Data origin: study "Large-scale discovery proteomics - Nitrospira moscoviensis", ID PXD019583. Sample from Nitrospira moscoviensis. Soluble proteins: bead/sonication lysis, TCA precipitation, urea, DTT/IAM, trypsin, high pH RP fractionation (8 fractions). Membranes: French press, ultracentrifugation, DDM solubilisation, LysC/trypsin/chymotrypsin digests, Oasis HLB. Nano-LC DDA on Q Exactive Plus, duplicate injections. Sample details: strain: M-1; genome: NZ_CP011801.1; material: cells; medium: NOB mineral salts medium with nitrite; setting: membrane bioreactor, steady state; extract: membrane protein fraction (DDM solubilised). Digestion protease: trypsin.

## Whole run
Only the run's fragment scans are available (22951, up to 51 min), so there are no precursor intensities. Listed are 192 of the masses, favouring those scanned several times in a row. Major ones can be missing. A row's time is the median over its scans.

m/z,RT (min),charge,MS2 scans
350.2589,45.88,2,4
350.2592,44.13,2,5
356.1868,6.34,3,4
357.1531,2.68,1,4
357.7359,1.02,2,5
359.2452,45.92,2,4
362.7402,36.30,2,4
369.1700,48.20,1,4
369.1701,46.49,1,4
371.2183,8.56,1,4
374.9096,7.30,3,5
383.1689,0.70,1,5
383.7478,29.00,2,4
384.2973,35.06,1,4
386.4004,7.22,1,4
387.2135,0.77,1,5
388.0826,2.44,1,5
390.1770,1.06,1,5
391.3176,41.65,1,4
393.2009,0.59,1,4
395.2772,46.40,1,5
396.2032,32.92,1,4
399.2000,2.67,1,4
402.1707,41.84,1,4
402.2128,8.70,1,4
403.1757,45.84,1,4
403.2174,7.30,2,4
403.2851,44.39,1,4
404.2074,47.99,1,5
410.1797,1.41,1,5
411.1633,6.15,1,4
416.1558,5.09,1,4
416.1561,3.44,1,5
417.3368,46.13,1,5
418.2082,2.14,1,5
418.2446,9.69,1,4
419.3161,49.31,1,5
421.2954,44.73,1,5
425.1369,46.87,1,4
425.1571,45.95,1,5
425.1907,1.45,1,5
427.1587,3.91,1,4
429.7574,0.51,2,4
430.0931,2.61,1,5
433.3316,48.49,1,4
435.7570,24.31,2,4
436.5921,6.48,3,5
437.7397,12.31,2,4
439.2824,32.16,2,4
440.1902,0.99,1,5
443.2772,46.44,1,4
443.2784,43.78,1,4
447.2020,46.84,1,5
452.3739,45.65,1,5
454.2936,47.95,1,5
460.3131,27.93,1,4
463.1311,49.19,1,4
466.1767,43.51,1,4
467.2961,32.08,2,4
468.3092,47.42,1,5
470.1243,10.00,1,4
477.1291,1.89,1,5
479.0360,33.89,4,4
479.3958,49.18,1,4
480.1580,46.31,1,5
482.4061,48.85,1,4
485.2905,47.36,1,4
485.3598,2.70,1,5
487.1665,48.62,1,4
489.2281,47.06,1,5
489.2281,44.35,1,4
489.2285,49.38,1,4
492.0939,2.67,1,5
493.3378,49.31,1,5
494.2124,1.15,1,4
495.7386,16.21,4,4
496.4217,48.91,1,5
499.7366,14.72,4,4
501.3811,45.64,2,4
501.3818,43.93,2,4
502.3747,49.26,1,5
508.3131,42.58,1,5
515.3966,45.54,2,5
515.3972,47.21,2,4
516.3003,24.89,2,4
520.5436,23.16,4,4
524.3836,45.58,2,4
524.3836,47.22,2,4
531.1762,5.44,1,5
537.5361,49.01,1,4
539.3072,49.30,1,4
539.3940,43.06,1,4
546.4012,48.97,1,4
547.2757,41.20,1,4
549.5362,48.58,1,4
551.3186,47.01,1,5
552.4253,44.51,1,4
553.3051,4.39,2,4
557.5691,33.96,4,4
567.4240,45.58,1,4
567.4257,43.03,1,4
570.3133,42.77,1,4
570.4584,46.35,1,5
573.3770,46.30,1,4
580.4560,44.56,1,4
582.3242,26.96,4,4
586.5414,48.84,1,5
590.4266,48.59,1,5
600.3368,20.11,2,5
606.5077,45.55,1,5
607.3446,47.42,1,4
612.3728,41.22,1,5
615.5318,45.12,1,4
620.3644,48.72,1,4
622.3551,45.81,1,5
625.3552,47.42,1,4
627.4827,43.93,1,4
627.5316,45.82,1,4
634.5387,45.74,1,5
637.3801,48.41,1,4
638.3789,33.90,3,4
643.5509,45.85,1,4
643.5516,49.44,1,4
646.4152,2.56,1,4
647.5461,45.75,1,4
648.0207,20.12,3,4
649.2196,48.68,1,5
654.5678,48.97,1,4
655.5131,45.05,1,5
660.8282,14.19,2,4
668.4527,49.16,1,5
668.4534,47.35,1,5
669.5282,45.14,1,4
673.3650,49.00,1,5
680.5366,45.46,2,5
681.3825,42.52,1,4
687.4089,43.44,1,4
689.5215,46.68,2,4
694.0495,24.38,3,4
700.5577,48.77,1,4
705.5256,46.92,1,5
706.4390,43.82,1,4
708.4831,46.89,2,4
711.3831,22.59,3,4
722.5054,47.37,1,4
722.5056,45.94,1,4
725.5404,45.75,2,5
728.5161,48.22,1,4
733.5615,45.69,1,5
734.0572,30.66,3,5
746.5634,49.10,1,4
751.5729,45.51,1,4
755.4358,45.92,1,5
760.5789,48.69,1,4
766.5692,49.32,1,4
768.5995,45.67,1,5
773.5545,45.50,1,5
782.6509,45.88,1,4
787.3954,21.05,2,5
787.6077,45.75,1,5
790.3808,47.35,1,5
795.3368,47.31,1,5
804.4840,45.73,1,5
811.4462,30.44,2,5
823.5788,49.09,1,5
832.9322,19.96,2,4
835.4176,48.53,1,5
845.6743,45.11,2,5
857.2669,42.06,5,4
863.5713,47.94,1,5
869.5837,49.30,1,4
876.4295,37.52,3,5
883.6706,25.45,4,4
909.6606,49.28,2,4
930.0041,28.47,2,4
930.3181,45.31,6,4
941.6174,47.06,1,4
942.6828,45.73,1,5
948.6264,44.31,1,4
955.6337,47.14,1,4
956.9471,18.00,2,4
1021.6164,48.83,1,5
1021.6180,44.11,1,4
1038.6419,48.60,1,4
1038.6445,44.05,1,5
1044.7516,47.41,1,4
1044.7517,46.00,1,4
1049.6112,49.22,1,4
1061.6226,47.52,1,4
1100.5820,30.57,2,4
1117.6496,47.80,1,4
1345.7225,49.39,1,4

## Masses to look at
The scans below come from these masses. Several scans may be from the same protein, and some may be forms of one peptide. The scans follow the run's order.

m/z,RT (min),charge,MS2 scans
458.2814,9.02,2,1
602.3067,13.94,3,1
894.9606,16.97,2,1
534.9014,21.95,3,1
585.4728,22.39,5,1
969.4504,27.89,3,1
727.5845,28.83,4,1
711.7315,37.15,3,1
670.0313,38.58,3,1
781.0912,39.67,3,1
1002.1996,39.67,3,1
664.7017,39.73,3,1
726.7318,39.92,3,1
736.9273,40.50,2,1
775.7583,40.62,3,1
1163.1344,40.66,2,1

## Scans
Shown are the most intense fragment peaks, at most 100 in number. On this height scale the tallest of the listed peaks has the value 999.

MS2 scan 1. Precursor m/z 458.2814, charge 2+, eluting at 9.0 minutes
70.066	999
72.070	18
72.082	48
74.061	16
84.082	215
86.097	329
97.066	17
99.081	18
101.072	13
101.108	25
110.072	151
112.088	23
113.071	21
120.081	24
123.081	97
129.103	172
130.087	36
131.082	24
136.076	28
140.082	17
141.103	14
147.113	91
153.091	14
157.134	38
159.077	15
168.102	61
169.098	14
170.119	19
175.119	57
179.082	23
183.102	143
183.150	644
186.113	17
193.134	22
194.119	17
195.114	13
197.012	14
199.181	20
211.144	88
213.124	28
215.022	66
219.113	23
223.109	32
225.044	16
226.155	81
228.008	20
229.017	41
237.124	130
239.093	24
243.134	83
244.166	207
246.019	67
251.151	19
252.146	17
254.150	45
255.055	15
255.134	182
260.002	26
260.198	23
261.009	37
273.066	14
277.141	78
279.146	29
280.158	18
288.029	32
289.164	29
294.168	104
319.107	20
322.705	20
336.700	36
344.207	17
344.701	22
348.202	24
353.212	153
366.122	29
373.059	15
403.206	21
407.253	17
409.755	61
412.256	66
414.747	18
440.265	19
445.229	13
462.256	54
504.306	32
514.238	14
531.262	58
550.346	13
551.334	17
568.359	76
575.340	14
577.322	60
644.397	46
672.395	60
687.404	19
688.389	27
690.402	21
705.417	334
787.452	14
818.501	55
Call: PIHRPAPK, probability 0.99
Ion assignments: 70.066 is immonium P, 183.150 is a2, 705.417 is y6, 86.097 is immonium L/I, 84.082 is immonium K-NH3, 244.166 is y2, 129.103 is y1-H2O, 353.212 is y6++, 110.072 is immonium H, 294.168 is internal HR, 147.113 is y1, 211.144 is b2, 226.155 is y2-H2O, 568.359 is y5, 412.256 is y4, 409.755 is y7++, 672.395 is b6, 818.501 is y7, 462.256 is internal HRPA, 644.397 is a6, 130.087 is y1-NH3, 336.700 is b6++, 504.306 is b4, 688.389 is y6-NH3, 101.108 is immonium K, 348.202 is b3, 112.088 is immonium R-NH3, 193.134 is b2-H2O, 344.701 is y6-NH3++, 251.151 is internal IH, 407.253 is internal IHR, 551.334 is y5-NH3, 169.098 is internal PA, 141.103 is internal PA-CO

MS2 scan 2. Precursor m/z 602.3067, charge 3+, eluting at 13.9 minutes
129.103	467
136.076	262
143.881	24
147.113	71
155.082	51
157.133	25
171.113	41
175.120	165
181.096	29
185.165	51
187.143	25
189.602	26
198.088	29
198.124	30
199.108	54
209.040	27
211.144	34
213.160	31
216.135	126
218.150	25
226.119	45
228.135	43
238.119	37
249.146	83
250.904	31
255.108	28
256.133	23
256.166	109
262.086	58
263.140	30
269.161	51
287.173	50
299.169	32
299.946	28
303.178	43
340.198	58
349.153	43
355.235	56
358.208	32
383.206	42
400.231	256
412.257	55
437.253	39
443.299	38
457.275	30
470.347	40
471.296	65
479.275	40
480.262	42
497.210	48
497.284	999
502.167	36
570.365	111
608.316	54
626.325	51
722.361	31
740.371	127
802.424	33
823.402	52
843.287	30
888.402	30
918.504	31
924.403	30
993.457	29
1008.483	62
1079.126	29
Call: SKAALVYGQM(+15.99)NEPPGAR, probability 0.99
Ion assignments: 497.284 is y5, 136.076 is immonium Y, 400.231 is y4, 175.120 is y1, 740.371 is y7, 216.135 is b2, 570.365 is b6, 256.166 is internal AAL, 249.146 is y5++, 471.296 is b5, 1008.483 is y10-CH4SO, 340.198 is b4-H2O, 262.086 is internal M(+15.99)N, 355.235 is internal AALV, 199.108 is b2-NH3, 608.316 is y6-H2O, 823.402 is y8-CH4SO, 269.161 is b3-H2O, 185.165 is internal LV-CO, 155.082 is internal PG, 626.325 is y6, 287.173 is b3, 226.119 is internal PGA, 303.178 is y3, 349.153 is internal YGQ, 383.206 is y4-NH3, 480.262 is y5-NH3, 443.299 is a5, 358.208 is b4, 213.160 is internal LV, 918.504 is b9, 722.361 is y7-H2O, 263.140 is internal VY, 198.124 is b2-H2O

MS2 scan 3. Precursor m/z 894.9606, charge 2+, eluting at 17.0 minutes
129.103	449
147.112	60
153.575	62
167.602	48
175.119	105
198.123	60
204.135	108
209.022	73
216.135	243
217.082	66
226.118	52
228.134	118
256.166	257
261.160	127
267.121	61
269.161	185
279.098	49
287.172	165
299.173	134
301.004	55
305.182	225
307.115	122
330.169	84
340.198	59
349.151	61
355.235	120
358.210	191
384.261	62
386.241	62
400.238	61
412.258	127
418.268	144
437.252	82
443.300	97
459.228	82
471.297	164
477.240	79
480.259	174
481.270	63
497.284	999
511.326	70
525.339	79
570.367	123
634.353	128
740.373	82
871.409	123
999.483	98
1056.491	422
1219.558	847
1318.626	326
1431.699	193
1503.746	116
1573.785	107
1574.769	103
Against scan 2, this peptide measures about 15.99 Da lighter. The peaks in common include that scan's b3, b4, b5, b6, y1, y4, y5 and y7.
Call: SKAALVYGQMNEPPGAR, probability 0.99
Ion assignments: 497.284 is y5, 1219.558 is y11, 1056.491 is y10, 1318.626 is y12, 256.166 is internal AAL, 216.135 is b2, 1431.699 is y13, 358.210 is b4, 269.161 is b3-H2O, 480.259 is y5-NH3, 287.172 is b3, 471.297 is b5, 570.367 is b6, 871.409 is y8, 355.235 is internal AALV, 1573.785 is y15, 175.119 is y1, 999.483 is y9, 443.300 is a5, 740.373 is y7, 384.261 is internal KAAL, 400.238 is y4, 349.151 is internal YGQ, 198.123 is b2-H2O, 340.198 is b4-H2O, 226.118 is internal PGA

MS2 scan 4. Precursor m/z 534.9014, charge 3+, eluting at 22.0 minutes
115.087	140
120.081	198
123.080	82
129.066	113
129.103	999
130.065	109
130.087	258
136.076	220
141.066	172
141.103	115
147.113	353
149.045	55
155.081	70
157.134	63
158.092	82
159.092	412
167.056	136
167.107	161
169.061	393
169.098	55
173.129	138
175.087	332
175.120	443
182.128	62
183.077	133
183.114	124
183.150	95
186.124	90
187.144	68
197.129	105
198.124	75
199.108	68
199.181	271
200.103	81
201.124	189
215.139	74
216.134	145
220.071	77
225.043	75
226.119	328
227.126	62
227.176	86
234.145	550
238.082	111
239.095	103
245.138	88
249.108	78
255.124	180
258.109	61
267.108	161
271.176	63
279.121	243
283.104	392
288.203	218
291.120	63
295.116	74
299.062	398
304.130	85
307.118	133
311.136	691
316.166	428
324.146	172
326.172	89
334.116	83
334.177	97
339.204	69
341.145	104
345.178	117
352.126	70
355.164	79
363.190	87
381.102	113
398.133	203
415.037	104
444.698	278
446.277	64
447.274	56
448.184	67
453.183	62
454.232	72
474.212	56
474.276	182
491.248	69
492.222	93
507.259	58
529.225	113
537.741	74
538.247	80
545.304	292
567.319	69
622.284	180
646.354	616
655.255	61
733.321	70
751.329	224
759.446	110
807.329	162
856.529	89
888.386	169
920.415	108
Call: EGNDLWHEMQESK, probability 0.99
Ion assignments: 129.103 is y1-H2O, 234.145 is y2, 159.092 is immonium W, 169.061 is b2-H2O, 283.104 is b3-H2O, 147.113 is y1, 444.698 is y7++, 130.087 is y1-NH3, 751.329 is y6, 398.133 is b4-H2O, 622.284 is y5, 888.386 is y7, 216.134 is y2-H2O, 345.178 is y3-H2O, 529.225 is b5, 363.190 is y3, 538.247 is y8++ M+1, 537.741 is y8++, 733.321 is y6-H2O, 491.248 is y4

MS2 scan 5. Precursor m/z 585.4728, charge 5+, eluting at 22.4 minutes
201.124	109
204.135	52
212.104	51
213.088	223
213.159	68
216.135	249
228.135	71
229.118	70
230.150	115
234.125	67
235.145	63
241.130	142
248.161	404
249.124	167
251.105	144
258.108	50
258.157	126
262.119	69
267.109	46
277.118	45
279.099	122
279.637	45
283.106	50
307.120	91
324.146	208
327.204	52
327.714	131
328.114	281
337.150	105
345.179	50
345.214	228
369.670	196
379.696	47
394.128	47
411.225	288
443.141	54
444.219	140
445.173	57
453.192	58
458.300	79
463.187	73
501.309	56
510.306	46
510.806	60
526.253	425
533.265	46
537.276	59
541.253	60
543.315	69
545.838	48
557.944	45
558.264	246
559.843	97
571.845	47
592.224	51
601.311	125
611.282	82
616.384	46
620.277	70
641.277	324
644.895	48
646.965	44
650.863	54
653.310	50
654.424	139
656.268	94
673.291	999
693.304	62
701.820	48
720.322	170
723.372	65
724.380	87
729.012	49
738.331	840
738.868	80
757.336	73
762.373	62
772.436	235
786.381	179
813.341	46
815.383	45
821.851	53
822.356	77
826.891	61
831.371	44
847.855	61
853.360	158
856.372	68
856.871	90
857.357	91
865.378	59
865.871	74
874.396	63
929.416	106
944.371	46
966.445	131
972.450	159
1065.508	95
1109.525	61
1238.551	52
Call: TREGNDLWHEM(+15.99)QESKVIDPDDYTK as its M+1 isotope, probability 0.99
Ion assignments: 673.291 is b6, 738.331 is y6, 526.253 is y4, 248.161 is y2, 641.277 is y5, 411.225 is y3, 328.114 is internal DPD, 216.135 is internal SK, 558.264 is b5, 213.088 is internal DP, 324.146 is internal WH, 369.670 is y6++, 786.381 is b7, 720.322 is y6-H2O, 972.450 is b8, 853.360 is y7, 251.105 is internal DY-CO, 241.130 is b2-NH3, 444.219 is b4, 966.445 is y8, 258.157 is b2, 279.099 is internal DY, 230.150 is y2-H2O, 201.124 is internal DL-CO, 929.416 is b15++, 337.150 is b6++, 1065.508 is y9, 656.268 is b6-NH3, 856.871 is b14-H2O++ M+1, 822.356 is b13++ M+1, 757.336 is b12++, 229.118 is internal DL, 213.159 is internal VI, 856.372 is b14-H2O++, 693.304 is b11++, 1109.525 is b9, 865.378 is b14++, 453.192 is internal WHE, 443.141 is internal DPDD, 821.851 is b13++, 1238.551 is b10, 592.224 is internal PDDYT, 258.108 is internal QE, 345.179 is internal ESK, 729.012 is b18+++, 394.128 is internal DDY, 533.265 is y9++, 267.109 is internal HE, 813.341 is b13-NH3++, 279.637 is b5++

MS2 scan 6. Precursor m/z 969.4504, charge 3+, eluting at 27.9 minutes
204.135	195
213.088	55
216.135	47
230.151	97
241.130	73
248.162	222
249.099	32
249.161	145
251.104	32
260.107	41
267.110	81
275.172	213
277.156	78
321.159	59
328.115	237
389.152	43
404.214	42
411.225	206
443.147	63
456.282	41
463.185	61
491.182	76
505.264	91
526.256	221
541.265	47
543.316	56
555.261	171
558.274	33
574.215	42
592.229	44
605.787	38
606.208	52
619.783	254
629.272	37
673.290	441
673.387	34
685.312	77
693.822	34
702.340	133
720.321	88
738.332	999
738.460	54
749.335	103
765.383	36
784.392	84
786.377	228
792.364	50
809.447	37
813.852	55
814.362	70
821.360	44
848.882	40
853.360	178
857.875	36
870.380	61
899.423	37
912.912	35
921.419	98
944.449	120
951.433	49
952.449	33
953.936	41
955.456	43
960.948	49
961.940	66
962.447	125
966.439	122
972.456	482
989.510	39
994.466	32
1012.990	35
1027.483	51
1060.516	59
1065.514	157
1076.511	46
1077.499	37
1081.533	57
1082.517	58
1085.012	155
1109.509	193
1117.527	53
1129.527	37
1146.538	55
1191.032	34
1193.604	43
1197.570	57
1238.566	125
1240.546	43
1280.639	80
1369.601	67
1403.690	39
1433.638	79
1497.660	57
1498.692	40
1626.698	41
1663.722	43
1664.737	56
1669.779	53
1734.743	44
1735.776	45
Call: TREGNDLWHEMQESKVIDPDDYTK, probability 0.99
Ion assignments: 738.332 is y6, 972.456 is b8, 673.290 is b6, 619.783 is b10++, 328.115 is internal DPD, 786.377 is b7, 248.162 is y2, 526.256 is y4, 411.225 is y3, 1109.509 is b9, 853.360 is y7, 555.261 is b9++, 1065.514 is y9, 1085.012 is b18++, 1238.566 is b10, 962.447 is b16-NH3++, 966.439 is y8, 749.335 is b12++, 921.419 is b15++, 230.151 is y2-H2O, 720.321 is y6-H2O, 267.110 is internal HE, 1280.639 is y11, 685.312 is b11++, 491.182 is internal PDDY, 241.130 is b2-NH3, 1369.601 is b11, 961.940 is b16-H2O++, 1497.660 is b12, 213.088 is internal DP, 813.852 is b13++, 1117.527 is y18++, 1027.483 is b17++, 216.135 is internal SK, 1076.511 is b18-NH3++, 592.229 is internal PDDYT, 389.152 is internal EMQ, 1193.604 is y10, 456.282 is internal KVID, 260.107 is internal MQ, 1626.698 is b13, 899.423 is y15++, 912.912 is b15-NH3++, 1191.032 is b20++, 558.274 is b5, 249.099 is internal HE-H2O

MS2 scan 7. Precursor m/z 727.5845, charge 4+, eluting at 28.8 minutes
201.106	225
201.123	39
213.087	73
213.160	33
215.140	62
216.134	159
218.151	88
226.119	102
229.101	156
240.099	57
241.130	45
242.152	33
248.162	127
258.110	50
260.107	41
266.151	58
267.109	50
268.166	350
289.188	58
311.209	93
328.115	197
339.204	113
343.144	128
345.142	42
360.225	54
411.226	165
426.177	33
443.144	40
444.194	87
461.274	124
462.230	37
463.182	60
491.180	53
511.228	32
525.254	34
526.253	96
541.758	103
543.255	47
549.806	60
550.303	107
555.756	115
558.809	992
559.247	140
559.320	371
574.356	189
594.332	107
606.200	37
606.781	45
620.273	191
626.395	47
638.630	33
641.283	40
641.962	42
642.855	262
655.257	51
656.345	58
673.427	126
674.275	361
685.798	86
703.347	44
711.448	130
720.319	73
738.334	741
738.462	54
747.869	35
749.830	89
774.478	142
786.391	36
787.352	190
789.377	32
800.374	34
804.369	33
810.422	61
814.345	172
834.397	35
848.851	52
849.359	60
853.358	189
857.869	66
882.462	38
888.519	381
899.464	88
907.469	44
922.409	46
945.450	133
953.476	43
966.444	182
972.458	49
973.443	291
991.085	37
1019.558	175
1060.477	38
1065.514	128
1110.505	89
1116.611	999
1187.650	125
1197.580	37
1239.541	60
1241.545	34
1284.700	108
Compared with scan 6, this peptide measures about 0.98 Da heavier. The peaks in common include that scan's y2, y3, y4, y6, y7, y8 and y9. Moved by the same mass: scan 6's b5 to 559.247, b6 to 674.275, b7 to 787.352, b8 to 973.443, b9 to 1110.505.
Call: TREGN(+0.98)DLWHEMQESKVIDPDDYTK, probability 0.95
Ion assignments: 738.334 is y6, 674.275 is b6, 973.443 is b8, 328.115 is internal DPD, 620.273 is b10++, 787.352 is b7, 853.358 is y7, 966.444 is y8, 814.345 is b13++, 411.226 is y3, 559.247 is b5, 945.450 is a8, 1065.514 is y9, 248.162 is y2, 555.756 is b9++, 526.253 is y4, 1110.505 is b9, 749.830 is b12++, 685.798 is b11++, 720.319 is y6-H2O, 857.869 is b14++, 849.359 is b14-NH3++, 1239.541 is b10, 491.180 is internal PDDY, 848.851 is b14-H2O++, 241.130 is b2-NH3, 345.142 is internal QES, 641.283 is y5, 443.144 is internal DPDD

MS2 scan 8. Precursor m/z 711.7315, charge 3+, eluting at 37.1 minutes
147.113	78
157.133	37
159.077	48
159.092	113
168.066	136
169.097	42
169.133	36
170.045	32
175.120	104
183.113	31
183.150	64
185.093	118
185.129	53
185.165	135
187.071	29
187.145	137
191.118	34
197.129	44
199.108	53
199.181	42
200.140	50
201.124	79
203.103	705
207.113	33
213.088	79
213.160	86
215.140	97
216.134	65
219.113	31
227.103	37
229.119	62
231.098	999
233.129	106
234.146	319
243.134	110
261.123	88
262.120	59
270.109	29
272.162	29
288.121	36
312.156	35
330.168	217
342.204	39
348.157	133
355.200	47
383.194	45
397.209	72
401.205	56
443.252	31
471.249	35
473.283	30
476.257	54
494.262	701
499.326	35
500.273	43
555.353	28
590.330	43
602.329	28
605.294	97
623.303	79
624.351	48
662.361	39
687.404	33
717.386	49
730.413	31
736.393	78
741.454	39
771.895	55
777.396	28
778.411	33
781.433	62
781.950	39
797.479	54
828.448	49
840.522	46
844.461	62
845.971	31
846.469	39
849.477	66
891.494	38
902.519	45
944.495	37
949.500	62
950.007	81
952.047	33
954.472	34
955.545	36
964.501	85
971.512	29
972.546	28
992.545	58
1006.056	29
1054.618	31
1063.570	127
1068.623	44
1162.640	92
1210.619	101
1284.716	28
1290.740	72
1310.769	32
Call: TEVLETGIKVVDLLEPYSK, probability 0.99
Ion assignments: 231.098 is b2, 203.103 is a2, 494.262 is y4, 234.146 is y2, 330.168 is b3, 185.165 is internal VL-CO, 348.157 is internal PYS, 1063.570 is y9, 243.134 is internal LE, 233.129 is internal PY-CO, 605.294 is y5-H2O, 215.140 is internal LE-CO, 1162.640 is y10, 261.123 is internal PY, 213.160 is internal VL, 964.501 is y8, 623.303 is y5, 201.124 is internal EV-CO, 213.088 is b2-H2O, 147.113 is y1, 736.393 is y6, 1290.740 is y11, 397.209 is y3, 849.477 is y7, 216.134 is y2-H2O, 229.119 is internal EV, 401.205 is internal LETG, 476.257 is y4-H2O, 199.108 is y3++, 159.077 is internal TG, 902.519 is y16++, 846.469 is y15++ M+1, 342.204 is internal EVL, 227.103 is internal EP, 288.121 is internal ETG, 471.249 is internal EVLE, 312.156 is y5++, 952.047 is y17++, 845.971 is y15++, 443.252 is b4, 272.162 is internal TGI, 270.109 is internal ETG-H2O, 1284.716 is b12

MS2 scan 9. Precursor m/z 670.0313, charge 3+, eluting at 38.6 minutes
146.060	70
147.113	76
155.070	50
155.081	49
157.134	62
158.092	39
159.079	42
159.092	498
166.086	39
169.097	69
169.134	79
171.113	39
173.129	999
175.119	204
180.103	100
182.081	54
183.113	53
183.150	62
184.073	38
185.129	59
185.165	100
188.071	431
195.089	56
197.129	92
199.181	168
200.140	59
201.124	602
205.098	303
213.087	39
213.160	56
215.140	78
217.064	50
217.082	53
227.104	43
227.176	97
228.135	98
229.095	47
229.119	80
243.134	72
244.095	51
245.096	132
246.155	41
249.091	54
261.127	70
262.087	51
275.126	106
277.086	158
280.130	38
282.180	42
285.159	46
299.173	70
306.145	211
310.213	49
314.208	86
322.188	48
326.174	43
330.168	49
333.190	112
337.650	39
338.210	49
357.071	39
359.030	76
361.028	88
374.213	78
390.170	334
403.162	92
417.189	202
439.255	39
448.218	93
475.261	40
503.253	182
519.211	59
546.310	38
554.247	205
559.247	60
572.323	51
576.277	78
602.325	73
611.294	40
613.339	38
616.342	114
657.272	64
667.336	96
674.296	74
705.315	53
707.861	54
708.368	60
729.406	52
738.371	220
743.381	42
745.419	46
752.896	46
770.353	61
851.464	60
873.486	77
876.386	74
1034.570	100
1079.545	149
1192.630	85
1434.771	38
Call: TVIIM(+15.99)ELINNIALHHGGF, probability 0.99
Ion assignments: 173.129 is a2, 201.124 is b2, 390.170 is internal IM(+15.99)E, 205.098 is y2-H2O, 738.371 is y7, 554.247 is y5, 417.189 is y4, 503.253 is internal IIM(+15.99)E, 1079.545 is y10, 667.336 is y6, 314.208 is b3, 1192.630 is y11, 374.213 is internal IIM(+15.99), 299.173 is internal NIA, 851.464 is y8, 183.113 is b2-H2O, 322.188 is internal ALH, 166.086 is y1, 1434.771 is y13, 280.130 is y3

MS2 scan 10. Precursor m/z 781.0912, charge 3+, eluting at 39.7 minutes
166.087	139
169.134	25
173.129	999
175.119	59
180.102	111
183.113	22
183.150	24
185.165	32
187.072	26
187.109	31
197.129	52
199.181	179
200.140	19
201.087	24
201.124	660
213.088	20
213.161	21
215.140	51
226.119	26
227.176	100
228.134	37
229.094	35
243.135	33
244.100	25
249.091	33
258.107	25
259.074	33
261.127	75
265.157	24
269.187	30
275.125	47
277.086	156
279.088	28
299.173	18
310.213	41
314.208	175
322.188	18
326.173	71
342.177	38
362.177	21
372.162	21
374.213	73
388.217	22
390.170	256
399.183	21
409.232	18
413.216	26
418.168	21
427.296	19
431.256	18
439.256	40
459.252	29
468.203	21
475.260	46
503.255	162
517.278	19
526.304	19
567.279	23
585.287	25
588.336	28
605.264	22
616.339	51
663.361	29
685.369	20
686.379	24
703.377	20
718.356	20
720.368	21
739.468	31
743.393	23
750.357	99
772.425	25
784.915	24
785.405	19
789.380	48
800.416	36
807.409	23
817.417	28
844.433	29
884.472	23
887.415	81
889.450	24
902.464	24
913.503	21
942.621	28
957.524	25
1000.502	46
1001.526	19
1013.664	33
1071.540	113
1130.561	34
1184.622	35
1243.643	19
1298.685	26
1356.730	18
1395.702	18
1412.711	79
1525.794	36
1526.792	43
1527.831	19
Compared with scan 9, this peptide measures about 333.18 Da heavier. Shared peaks include that scan's b2, b3 and y1. Moved by the same mass: scan 9's y4 to 750.357 (y7 here), y5 to 887.415 (y8 here), y6 to 1000.502 (y9 here), y7 to 1071.540 (y10 here), y8 to 1184.622 (y11 here).
Call: TVIIM(+15.99)ELINNIALHHGGFSVF, probability 0.99
Ion assignments: 173.129 is a2, 201.124 is b2, 390.170 is internal IM(+15.99)E, 199.181 is internal II-CO, 314.208 is b3, 503.255 is internal IIM(+15.99)E, 277.086 is internal M(+15.99)E, 166.087 is y1, 1071.540 is y10, 227.176 is internal II, 750.357 is y7, 887.415 is y8, 1412.711 is y13, 261.127 is internal IM(+15.99), 374.213 is internal IIM(+15.99), 215.140 is internal EL-CO, 275.125 is internal HH, 1000.502 is y9, 1526.792 is y14 M+1, 342.177 is internal INN, 228.134 is internal IN, 1525.794 is y14, 1184.622 is y11, 229.094 is internal NN, 259.074 is internal M(+15.99)E-H2O, 249.091 is internal M(+15.99)E-CO, 243.135 is internal EL, 185.165 is internal VI-CO, 187.109 is internal SV, 413.216 is internal NNIA, 265.157 is y2, 884.472 is y16++, 183.113 is b2-H2O, 372.162 is internal IM(+15.99)E-H2O, 213.161 is internal VI, 703.377 is b6, 200.140 is internal IN-CO, 427.296 is b4, 299.173 is internal NIA, 322.188 is internal ALH

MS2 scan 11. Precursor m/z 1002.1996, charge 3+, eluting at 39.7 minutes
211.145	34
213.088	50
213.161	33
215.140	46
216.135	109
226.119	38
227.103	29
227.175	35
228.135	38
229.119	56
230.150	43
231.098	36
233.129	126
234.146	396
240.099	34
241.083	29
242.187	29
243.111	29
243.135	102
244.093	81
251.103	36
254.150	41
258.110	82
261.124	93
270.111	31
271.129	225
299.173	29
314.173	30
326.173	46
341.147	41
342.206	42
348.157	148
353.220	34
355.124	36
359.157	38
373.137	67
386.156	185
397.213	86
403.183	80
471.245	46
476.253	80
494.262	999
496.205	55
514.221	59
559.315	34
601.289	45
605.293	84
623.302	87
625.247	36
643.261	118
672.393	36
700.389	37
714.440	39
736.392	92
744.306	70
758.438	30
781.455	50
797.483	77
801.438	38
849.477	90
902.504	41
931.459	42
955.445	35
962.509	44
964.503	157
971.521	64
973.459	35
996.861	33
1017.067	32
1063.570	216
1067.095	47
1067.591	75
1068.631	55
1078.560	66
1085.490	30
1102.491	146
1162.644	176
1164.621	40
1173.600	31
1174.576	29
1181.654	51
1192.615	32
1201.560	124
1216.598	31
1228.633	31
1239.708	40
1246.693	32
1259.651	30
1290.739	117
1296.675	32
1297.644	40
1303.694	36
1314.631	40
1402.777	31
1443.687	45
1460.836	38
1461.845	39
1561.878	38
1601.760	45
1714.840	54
Relative to scan 8, this peptide measures about 871.40 Da heavier. Recurring here: that scan's y5, y6, y7, y8, y9, y10, y11 and y16++. Shifted by that mass: scan 8's b2 to 1102.491 (b9 here), b3 to 1201.560 (b10 here), b4 to 1314.631 (b11 here).
Call: (+27.99)-LEDQETKTEVLETGIKVVDLLEPYSK, probability 0.75
Ion assignments: 494.262 is y4, 234.146 is y2, 271.129 is b2, 1063.570 is y9, 386.156 is b3, 1162.644 is y10, 964.503 is y8, 348.157 is internal PYS, 1102.491 is b9, 233.129 is internal PY-CO, 1201.560 is b10, 643.261 is b5, 1290.739 is y11, 216.135 is y2-H2O, 243.135 is a2, 261.124 is internal PY, 736.392 is y6, 849.477 is y7, 623.302 is y5, 397.213 is y3, 605.293 is y5-H2O, 258.110 is internal QE, 244.093 is internal DQ, 476.253 is y4-H2O, 1067.591 is y19++ M+1, 744.306 is b6, 373.137 is internal EDQ, 1078.560 is b19++, 971.521 is b17++, 514.221 is b4, 229.119 is internal EV, 496.205 is b4-H2O, 1714.840 is b15, 1181.654 is y21++, 213.088 is internal ET-H2O, 781.455 is y14++, 1067.095 is y19++, 471.245 is internal EVLE, 1601.760 is b14, 1443.687 is b12, 601.289 is b10++, 962.509 is b17-H2O++, 230.150 is internal TK, 342.206 is internal EVL, 341.147 is internal QET-H2O, 902.504 is y16++, 1314.631 is b11, 1461.845 is y13 M+1, 359.157 is internal QET, 1460.836 is y13, 1561.878 is y14, 625.247 is b5-H2O, 355.124 is internal EDQ-H2O, 231.098 is internal ET, 251.103 is internal YS, 955.445 is b8-H2O, 973.459 is b8, 227.175 is internal LL, 240.099 is internal QE-H2O, 213.161 is internal VL, 314.173 is internal VVD, 227.103 is internal EP, 242.187 is internal IK

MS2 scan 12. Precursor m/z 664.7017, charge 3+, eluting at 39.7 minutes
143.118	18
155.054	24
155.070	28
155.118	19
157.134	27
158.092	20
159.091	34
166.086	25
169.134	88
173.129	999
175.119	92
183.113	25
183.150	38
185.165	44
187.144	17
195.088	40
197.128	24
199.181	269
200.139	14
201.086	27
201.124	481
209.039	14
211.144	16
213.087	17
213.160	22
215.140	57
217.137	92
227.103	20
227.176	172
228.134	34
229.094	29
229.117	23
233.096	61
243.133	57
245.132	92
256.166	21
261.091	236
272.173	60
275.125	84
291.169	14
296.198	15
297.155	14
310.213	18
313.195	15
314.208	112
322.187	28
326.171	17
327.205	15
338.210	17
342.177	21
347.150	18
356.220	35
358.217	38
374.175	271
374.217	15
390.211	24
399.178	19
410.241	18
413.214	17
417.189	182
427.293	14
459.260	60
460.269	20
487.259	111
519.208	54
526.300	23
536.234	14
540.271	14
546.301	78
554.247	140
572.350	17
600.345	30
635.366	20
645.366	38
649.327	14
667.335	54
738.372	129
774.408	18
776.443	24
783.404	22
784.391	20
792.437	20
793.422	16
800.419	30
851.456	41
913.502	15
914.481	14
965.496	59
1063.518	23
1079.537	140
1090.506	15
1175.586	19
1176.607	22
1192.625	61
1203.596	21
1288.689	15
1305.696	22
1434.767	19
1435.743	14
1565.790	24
Compared with scan 9, this peptide measures about 15.99 Da lighter. The peaks in common include that scan's y4, y5, y6, y7, y8, y10, y11 and y13.
Call: TVIIMELINNIALHHGGF, probability 0.99
Ion assignments: 173.129 is a2, 201.124 is b2, 374.175 is internal IME, 199.181 is internal II-CO, 261.091 is internal ME, 417.189 is y4, 227.176 is internal II, 554.247 is y5, 1079.537 is y10, 738.372 is y7, 314.208 is b3, 487.259 is internal IIME, 245.132 is internal IM, 217.137 is internal IM-CO, 275.125 is internal HH, 233.096 is internal ME-CO, 1192.625 is y11, 965.496 is y9, 215.140 is internal EL-CO, 243.133 is internal EL, 667.335 is y6, 185.165 is internal VI-CO, 851.456 is y8, 195.088 is internal HG, 358.217 is internal IIM, 356.220 is internal ELI, 228.134 is internal IN, 229.094 is internal NN, 322.187 is internal ALH, 166.086 is y1, 183.113 is b2-H2O, 1565.790 is y14, 1305.696 is y12, 213.160 is internal VI, 783.404 is y14++, 342.177 is internal INN, 399.178 is y4-H2O, 1175.586 is y11-NH3, 1434.767 is y13, 413.214 is internal NNIA, 338.210 is internal ELI-H2O, 296.198 is b3-H2O, 1288.689 is y12-NH3, 200.139 is internal IN-CO, 540.271 is y10++, 427.293 is b4

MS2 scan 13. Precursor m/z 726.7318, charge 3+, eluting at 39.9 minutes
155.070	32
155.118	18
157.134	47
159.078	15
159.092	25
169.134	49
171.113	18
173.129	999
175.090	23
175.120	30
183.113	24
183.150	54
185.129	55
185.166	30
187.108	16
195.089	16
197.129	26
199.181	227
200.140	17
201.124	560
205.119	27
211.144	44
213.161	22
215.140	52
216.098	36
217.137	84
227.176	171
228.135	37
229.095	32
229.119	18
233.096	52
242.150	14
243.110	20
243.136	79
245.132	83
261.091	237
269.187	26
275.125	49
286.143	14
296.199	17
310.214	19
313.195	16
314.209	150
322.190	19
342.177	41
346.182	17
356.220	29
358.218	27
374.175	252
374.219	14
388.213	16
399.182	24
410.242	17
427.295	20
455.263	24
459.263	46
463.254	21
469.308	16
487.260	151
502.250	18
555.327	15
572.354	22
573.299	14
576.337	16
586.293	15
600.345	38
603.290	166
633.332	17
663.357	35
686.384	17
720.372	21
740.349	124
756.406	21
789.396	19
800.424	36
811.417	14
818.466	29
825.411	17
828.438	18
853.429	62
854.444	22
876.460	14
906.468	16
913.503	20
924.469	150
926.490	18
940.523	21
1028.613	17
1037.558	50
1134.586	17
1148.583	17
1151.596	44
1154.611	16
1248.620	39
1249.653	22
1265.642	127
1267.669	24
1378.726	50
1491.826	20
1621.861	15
Against scan 12, this peptide measures about 186.09 Da heavier. Recurring here: scan 12's b2, b3 and b4. Moved by the same mass: that scan's y4 to 603.290 (y6 here), y5 to 740.349 (y7 here), y6 to 853.429 (y8 here), y7 to 924.469 (y9 here), y8 to 1037.558 (y10 here).
Call: TVIIMELINNIALHHGGFSV, probability 0.99
Ion assignments: 173.129 is a2, 201.124 is b2, 374.175 is internal IME, 261.091 is internal ME, 199.181 is internal II-CO, 227.176 is internal II, 603.290 is y6, 487.260 is internal IIME, 314.209 is b3, 924.469 is y9, 1265.642 is y12, 740.349 is y7, 217.137 is internal IM-CO, 245.132 is internal IM, 243.136 is internal EL, 853.429 is y8, 185.129 is internal IA, 215.140 is internal EL-CO, 233.096 is internal ME-CO, 1378.726 is y13, 1037.558 is y10, 275.125 is internal HH, 157.134 is internal IA-CO, 1151.596 is y11, 342.177 is internal INN, 1248.620 is y12-NH3, 228.135 is internal IN, 229.095 is internal NN, 185.166 is internal VI-CO, 356.220 is internal ELI, 205.119 is y2, 358.218 is internal IIM, 183.113 is b2-H2O, 455.263 is internal LINN, 213.161 is internal VI, 427.295 is b4, 1491.826 is y14, 322.190 is internal ALH, 633.332 is y12++, 200.140 is internal IN-CO, 1134.586 is y11-NH3, 296.199 is b3-H2O, 187.108 is y2-H2O, 388.213 is internal LHH, 195.089 is internal HG, 906.468 is y9-H2O, 876.460 is y16++

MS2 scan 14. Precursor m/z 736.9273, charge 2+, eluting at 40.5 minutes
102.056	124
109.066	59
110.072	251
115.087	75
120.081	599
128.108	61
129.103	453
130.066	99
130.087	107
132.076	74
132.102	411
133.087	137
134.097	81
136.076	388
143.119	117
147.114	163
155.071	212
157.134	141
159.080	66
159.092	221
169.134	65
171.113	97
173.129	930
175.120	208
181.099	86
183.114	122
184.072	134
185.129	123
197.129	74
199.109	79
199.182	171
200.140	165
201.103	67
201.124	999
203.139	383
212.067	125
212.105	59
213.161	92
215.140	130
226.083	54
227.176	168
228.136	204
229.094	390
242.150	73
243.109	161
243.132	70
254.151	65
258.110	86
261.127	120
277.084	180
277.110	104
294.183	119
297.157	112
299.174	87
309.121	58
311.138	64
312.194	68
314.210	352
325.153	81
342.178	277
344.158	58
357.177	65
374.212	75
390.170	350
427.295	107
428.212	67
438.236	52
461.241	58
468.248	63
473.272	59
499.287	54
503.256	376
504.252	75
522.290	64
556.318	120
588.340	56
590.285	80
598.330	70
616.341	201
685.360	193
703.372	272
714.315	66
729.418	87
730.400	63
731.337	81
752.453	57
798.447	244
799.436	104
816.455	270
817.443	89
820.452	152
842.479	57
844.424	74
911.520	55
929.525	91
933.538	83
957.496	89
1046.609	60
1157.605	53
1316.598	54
Compared with scan 9, the neutral mass is about 535.23 Da lighter. The peaks in common include that scan's b2 and b3. Shifted by that mass: that scan's y6 to 132.102 (y1 here), y7 to 203.139 (y2 here).
Call: TVIIM(+15.99)ELINNIAL, probability 0.99
Ion assignments: 201.124 is b2, 173.129 is a2, 132.102 is y1, 203.139 is y2, 503.256 is internal IIM(+15.99)E, 314.210 is b3, 390.170 is internal IM(+15.99)E, 342.178 is internal INN, 703.372 is b6, 816.455 is b7, 798.447 is b7-H2O, 685.360 is b6-H2O, 102.056 is immonium E, 185.129 is y2-H2O, 183.114 is b2-H2O, 556.318 is b5-H2O, 427.295 is b4, 299.174 is internal NIA, 374.212 is internal IIM(+15.99), 752.453 is b7-CH4SO, 911.520 is b8-H2O

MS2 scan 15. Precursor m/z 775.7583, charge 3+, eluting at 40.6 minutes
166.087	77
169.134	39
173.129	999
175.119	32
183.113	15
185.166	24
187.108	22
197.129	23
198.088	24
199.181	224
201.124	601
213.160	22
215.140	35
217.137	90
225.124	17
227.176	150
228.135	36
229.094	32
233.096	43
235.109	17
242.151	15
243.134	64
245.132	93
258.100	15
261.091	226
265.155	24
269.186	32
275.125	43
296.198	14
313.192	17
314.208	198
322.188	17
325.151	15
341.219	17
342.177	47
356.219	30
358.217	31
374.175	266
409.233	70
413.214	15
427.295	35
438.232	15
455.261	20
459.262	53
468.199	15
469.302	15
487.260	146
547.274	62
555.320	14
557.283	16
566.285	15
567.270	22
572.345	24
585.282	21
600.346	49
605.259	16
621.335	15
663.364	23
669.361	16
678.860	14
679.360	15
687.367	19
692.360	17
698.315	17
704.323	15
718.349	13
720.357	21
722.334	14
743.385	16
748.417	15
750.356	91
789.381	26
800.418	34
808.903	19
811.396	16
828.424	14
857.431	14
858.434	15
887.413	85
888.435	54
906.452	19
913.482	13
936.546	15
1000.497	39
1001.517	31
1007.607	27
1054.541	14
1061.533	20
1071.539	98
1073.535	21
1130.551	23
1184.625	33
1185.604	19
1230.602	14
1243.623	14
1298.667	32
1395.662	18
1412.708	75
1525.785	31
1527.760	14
Against scan 10, the neutral mass is about 16.00 Da lighter. Shared peaks include scan 10's y2, y7, y8, y9, y10, y11, y13 and y14.
Call: TVIIMELINNIALHHGGFSVF, probability 0.99
Ion assignments: 173.129 is a2, 201.124 is b2, 374.175 is internal IME, 261.091 is internal ME, 199.181 is internal II-CO, 314.208 is b3, 227.176 is internal II, 487.260 is internal IIME, 1071.539 is y10, 245.132 is internal IM, 750.356 is y7, 217.137 is internal IM-CO, 887.413 is y8, 166.087 is y1, 1412.708 is y13, 243.134 is internal EL, 342.177 is internal INN, 275.125 is internal HH, 233.096 is internal ME-CO, 1000.497 is y9, 228.135 is internal IN, 215.140 is internal EL-CO, 427.295 is b4, 1184.625 is y11, 1298.667 is y12, 229.094 is internal NN, 358.217 is internal IIM, 1525.785 is y14, 356.219 is internal ELI, 185.166 is internal VI-CO, 265.155 is y2, 213.160 is internal VI, 187.108 is internal SV, 455.261 is internal LINN, 235.109 is internal FS, 225.124 is internal EL-H2O, 322.188 is internal ALH, 341.219 is internal LIN, 669.361 is b6-H2O, 183.113 is b2-H2O, 413.214 is internal NNIA, 296.198 is b3-H2O

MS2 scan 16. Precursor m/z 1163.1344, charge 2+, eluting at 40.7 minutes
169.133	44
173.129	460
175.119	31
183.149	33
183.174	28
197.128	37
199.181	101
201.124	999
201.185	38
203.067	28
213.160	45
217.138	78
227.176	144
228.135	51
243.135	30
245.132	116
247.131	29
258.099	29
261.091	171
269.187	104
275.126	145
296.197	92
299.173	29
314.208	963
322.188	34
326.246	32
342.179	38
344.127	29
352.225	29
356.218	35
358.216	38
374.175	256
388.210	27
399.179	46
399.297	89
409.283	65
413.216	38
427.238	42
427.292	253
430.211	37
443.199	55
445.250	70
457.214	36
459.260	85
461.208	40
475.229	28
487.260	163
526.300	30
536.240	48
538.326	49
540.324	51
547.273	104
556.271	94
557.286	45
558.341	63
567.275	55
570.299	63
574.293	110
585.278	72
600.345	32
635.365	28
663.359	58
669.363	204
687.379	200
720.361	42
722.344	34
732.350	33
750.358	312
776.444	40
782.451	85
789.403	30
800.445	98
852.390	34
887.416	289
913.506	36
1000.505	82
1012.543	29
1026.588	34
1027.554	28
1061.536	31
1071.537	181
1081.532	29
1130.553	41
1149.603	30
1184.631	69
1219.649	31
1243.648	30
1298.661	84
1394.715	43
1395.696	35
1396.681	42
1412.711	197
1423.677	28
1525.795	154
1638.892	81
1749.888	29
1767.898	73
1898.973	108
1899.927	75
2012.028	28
Same neutral mass as scan 15, in a different charge state and at about the same time. Shared peaks include scan 15's y7, y8, y9, y10, y11, y12, y13 and y14.
Call: TVIIMELINNIALHHGGFSVF, probability 0.99
Ion assignments: 201.124 is b2, 314.208 is b3, 173.129 is a2, 750.358 is y7, 887.416 is y8, 374.175 is internal IME, 427.292 is b4, 669.363 is b6-H2O, 687.379 is b6, 1412.711 is y13, 1071.537 is y10, 261.091 is internal ME, 487.260 is internal IIME, 1525.795 is y14, 275.126 is internal HH, 227.176 is internal II, 245.132 is internal IM, 1898.973 is y17, 199.181 is internal II-CO, 800.445 is b7, 556.271 is y5, 296.197 is b3-H2O, 399.297 is a4, 782.451 is b7-H2O, 1298.661 is y12, 1000.505 is y9, 1638.892 is y15, 217.138 is internal IM-CO, 1767.898 is y16, 1184.631 is y11, 409.283 is b4-H2O, 558.341 is b5, 228.135 is internal IN, 540.324 is b5-H2O, 399.179 is internal HGGF, 213.160 is internal VI, 1394.715 is y13-H2O, 413.216 is internal NNIA, 342.179 is internal INN, 358.216 is internal IIM, 356.218 is internal ELI, 1395.696 is y13-NH3, 322.188 is internal ALH, 732.350 is y7-H2O, 326.246 is internal VII, 243.135 is internal EL, 247.131 is internal HH-CO, 1749.888 is y16-H2O, 299.173 is internal NIA, 2012.028 is y18, 388.210 is internal LHH

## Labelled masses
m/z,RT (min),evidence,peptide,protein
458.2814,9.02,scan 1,PIHRPAPK,atpD
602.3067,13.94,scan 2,SKAALVYGQM(+15.99)NEPPGAR,atpD
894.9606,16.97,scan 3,SKAALVYGQMNEPPGAR,atpD
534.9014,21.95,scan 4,EGNDLWHEMQESK,atpD
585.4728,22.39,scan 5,TREGNDLWHEM(+15.99)QESKVIDPDDYTK as its M+1 isotope,atpD
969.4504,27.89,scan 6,TREGNDLWHEMQESKVIDPDDYTK,atpD
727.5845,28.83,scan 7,TREGN(+0.98)DLWHEMQESKVIDPDDYTK,atpD
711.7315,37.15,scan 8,TEVLETGIKVVDLLEPYSK,atpD
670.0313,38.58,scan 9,TVIIM(+15.99)ELINNIALHHGGF,atpD
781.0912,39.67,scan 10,TVIIM(+15.99)ELINNIALHHGGFSVF,atpD
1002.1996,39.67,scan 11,(+27.99)-LEDQETKTEVLETGIKVVDLLEPYSK (uncertain),"atpD, if the peptide is right"
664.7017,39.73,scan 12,TVIIMELINNIALHHGGF,atpD
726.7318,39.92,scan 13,TVIIMELINNIALHHGGFSV,atpD
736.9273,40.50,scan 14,TVIIM(+15.99)ELINNIAL,atpD
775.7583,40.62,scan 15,TVIIMELINNIALHHGGFSVF,atpD
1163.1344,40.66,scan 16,TVIIMELINNIALHHGGFSVF,atpD

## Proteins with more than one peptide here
- Scans 1, 2, 3, 4, 5, 6, 7, 8, 9, 10, 12, 13, 14, 15 and 16: 9 peptides of ATP synthase subunit beta (atpD, A0A0K2G7Z8). These scans cover residues 117-124, 132-150, 165-185 and 192-232 of its 480 residues. Scan 11 may belong here too.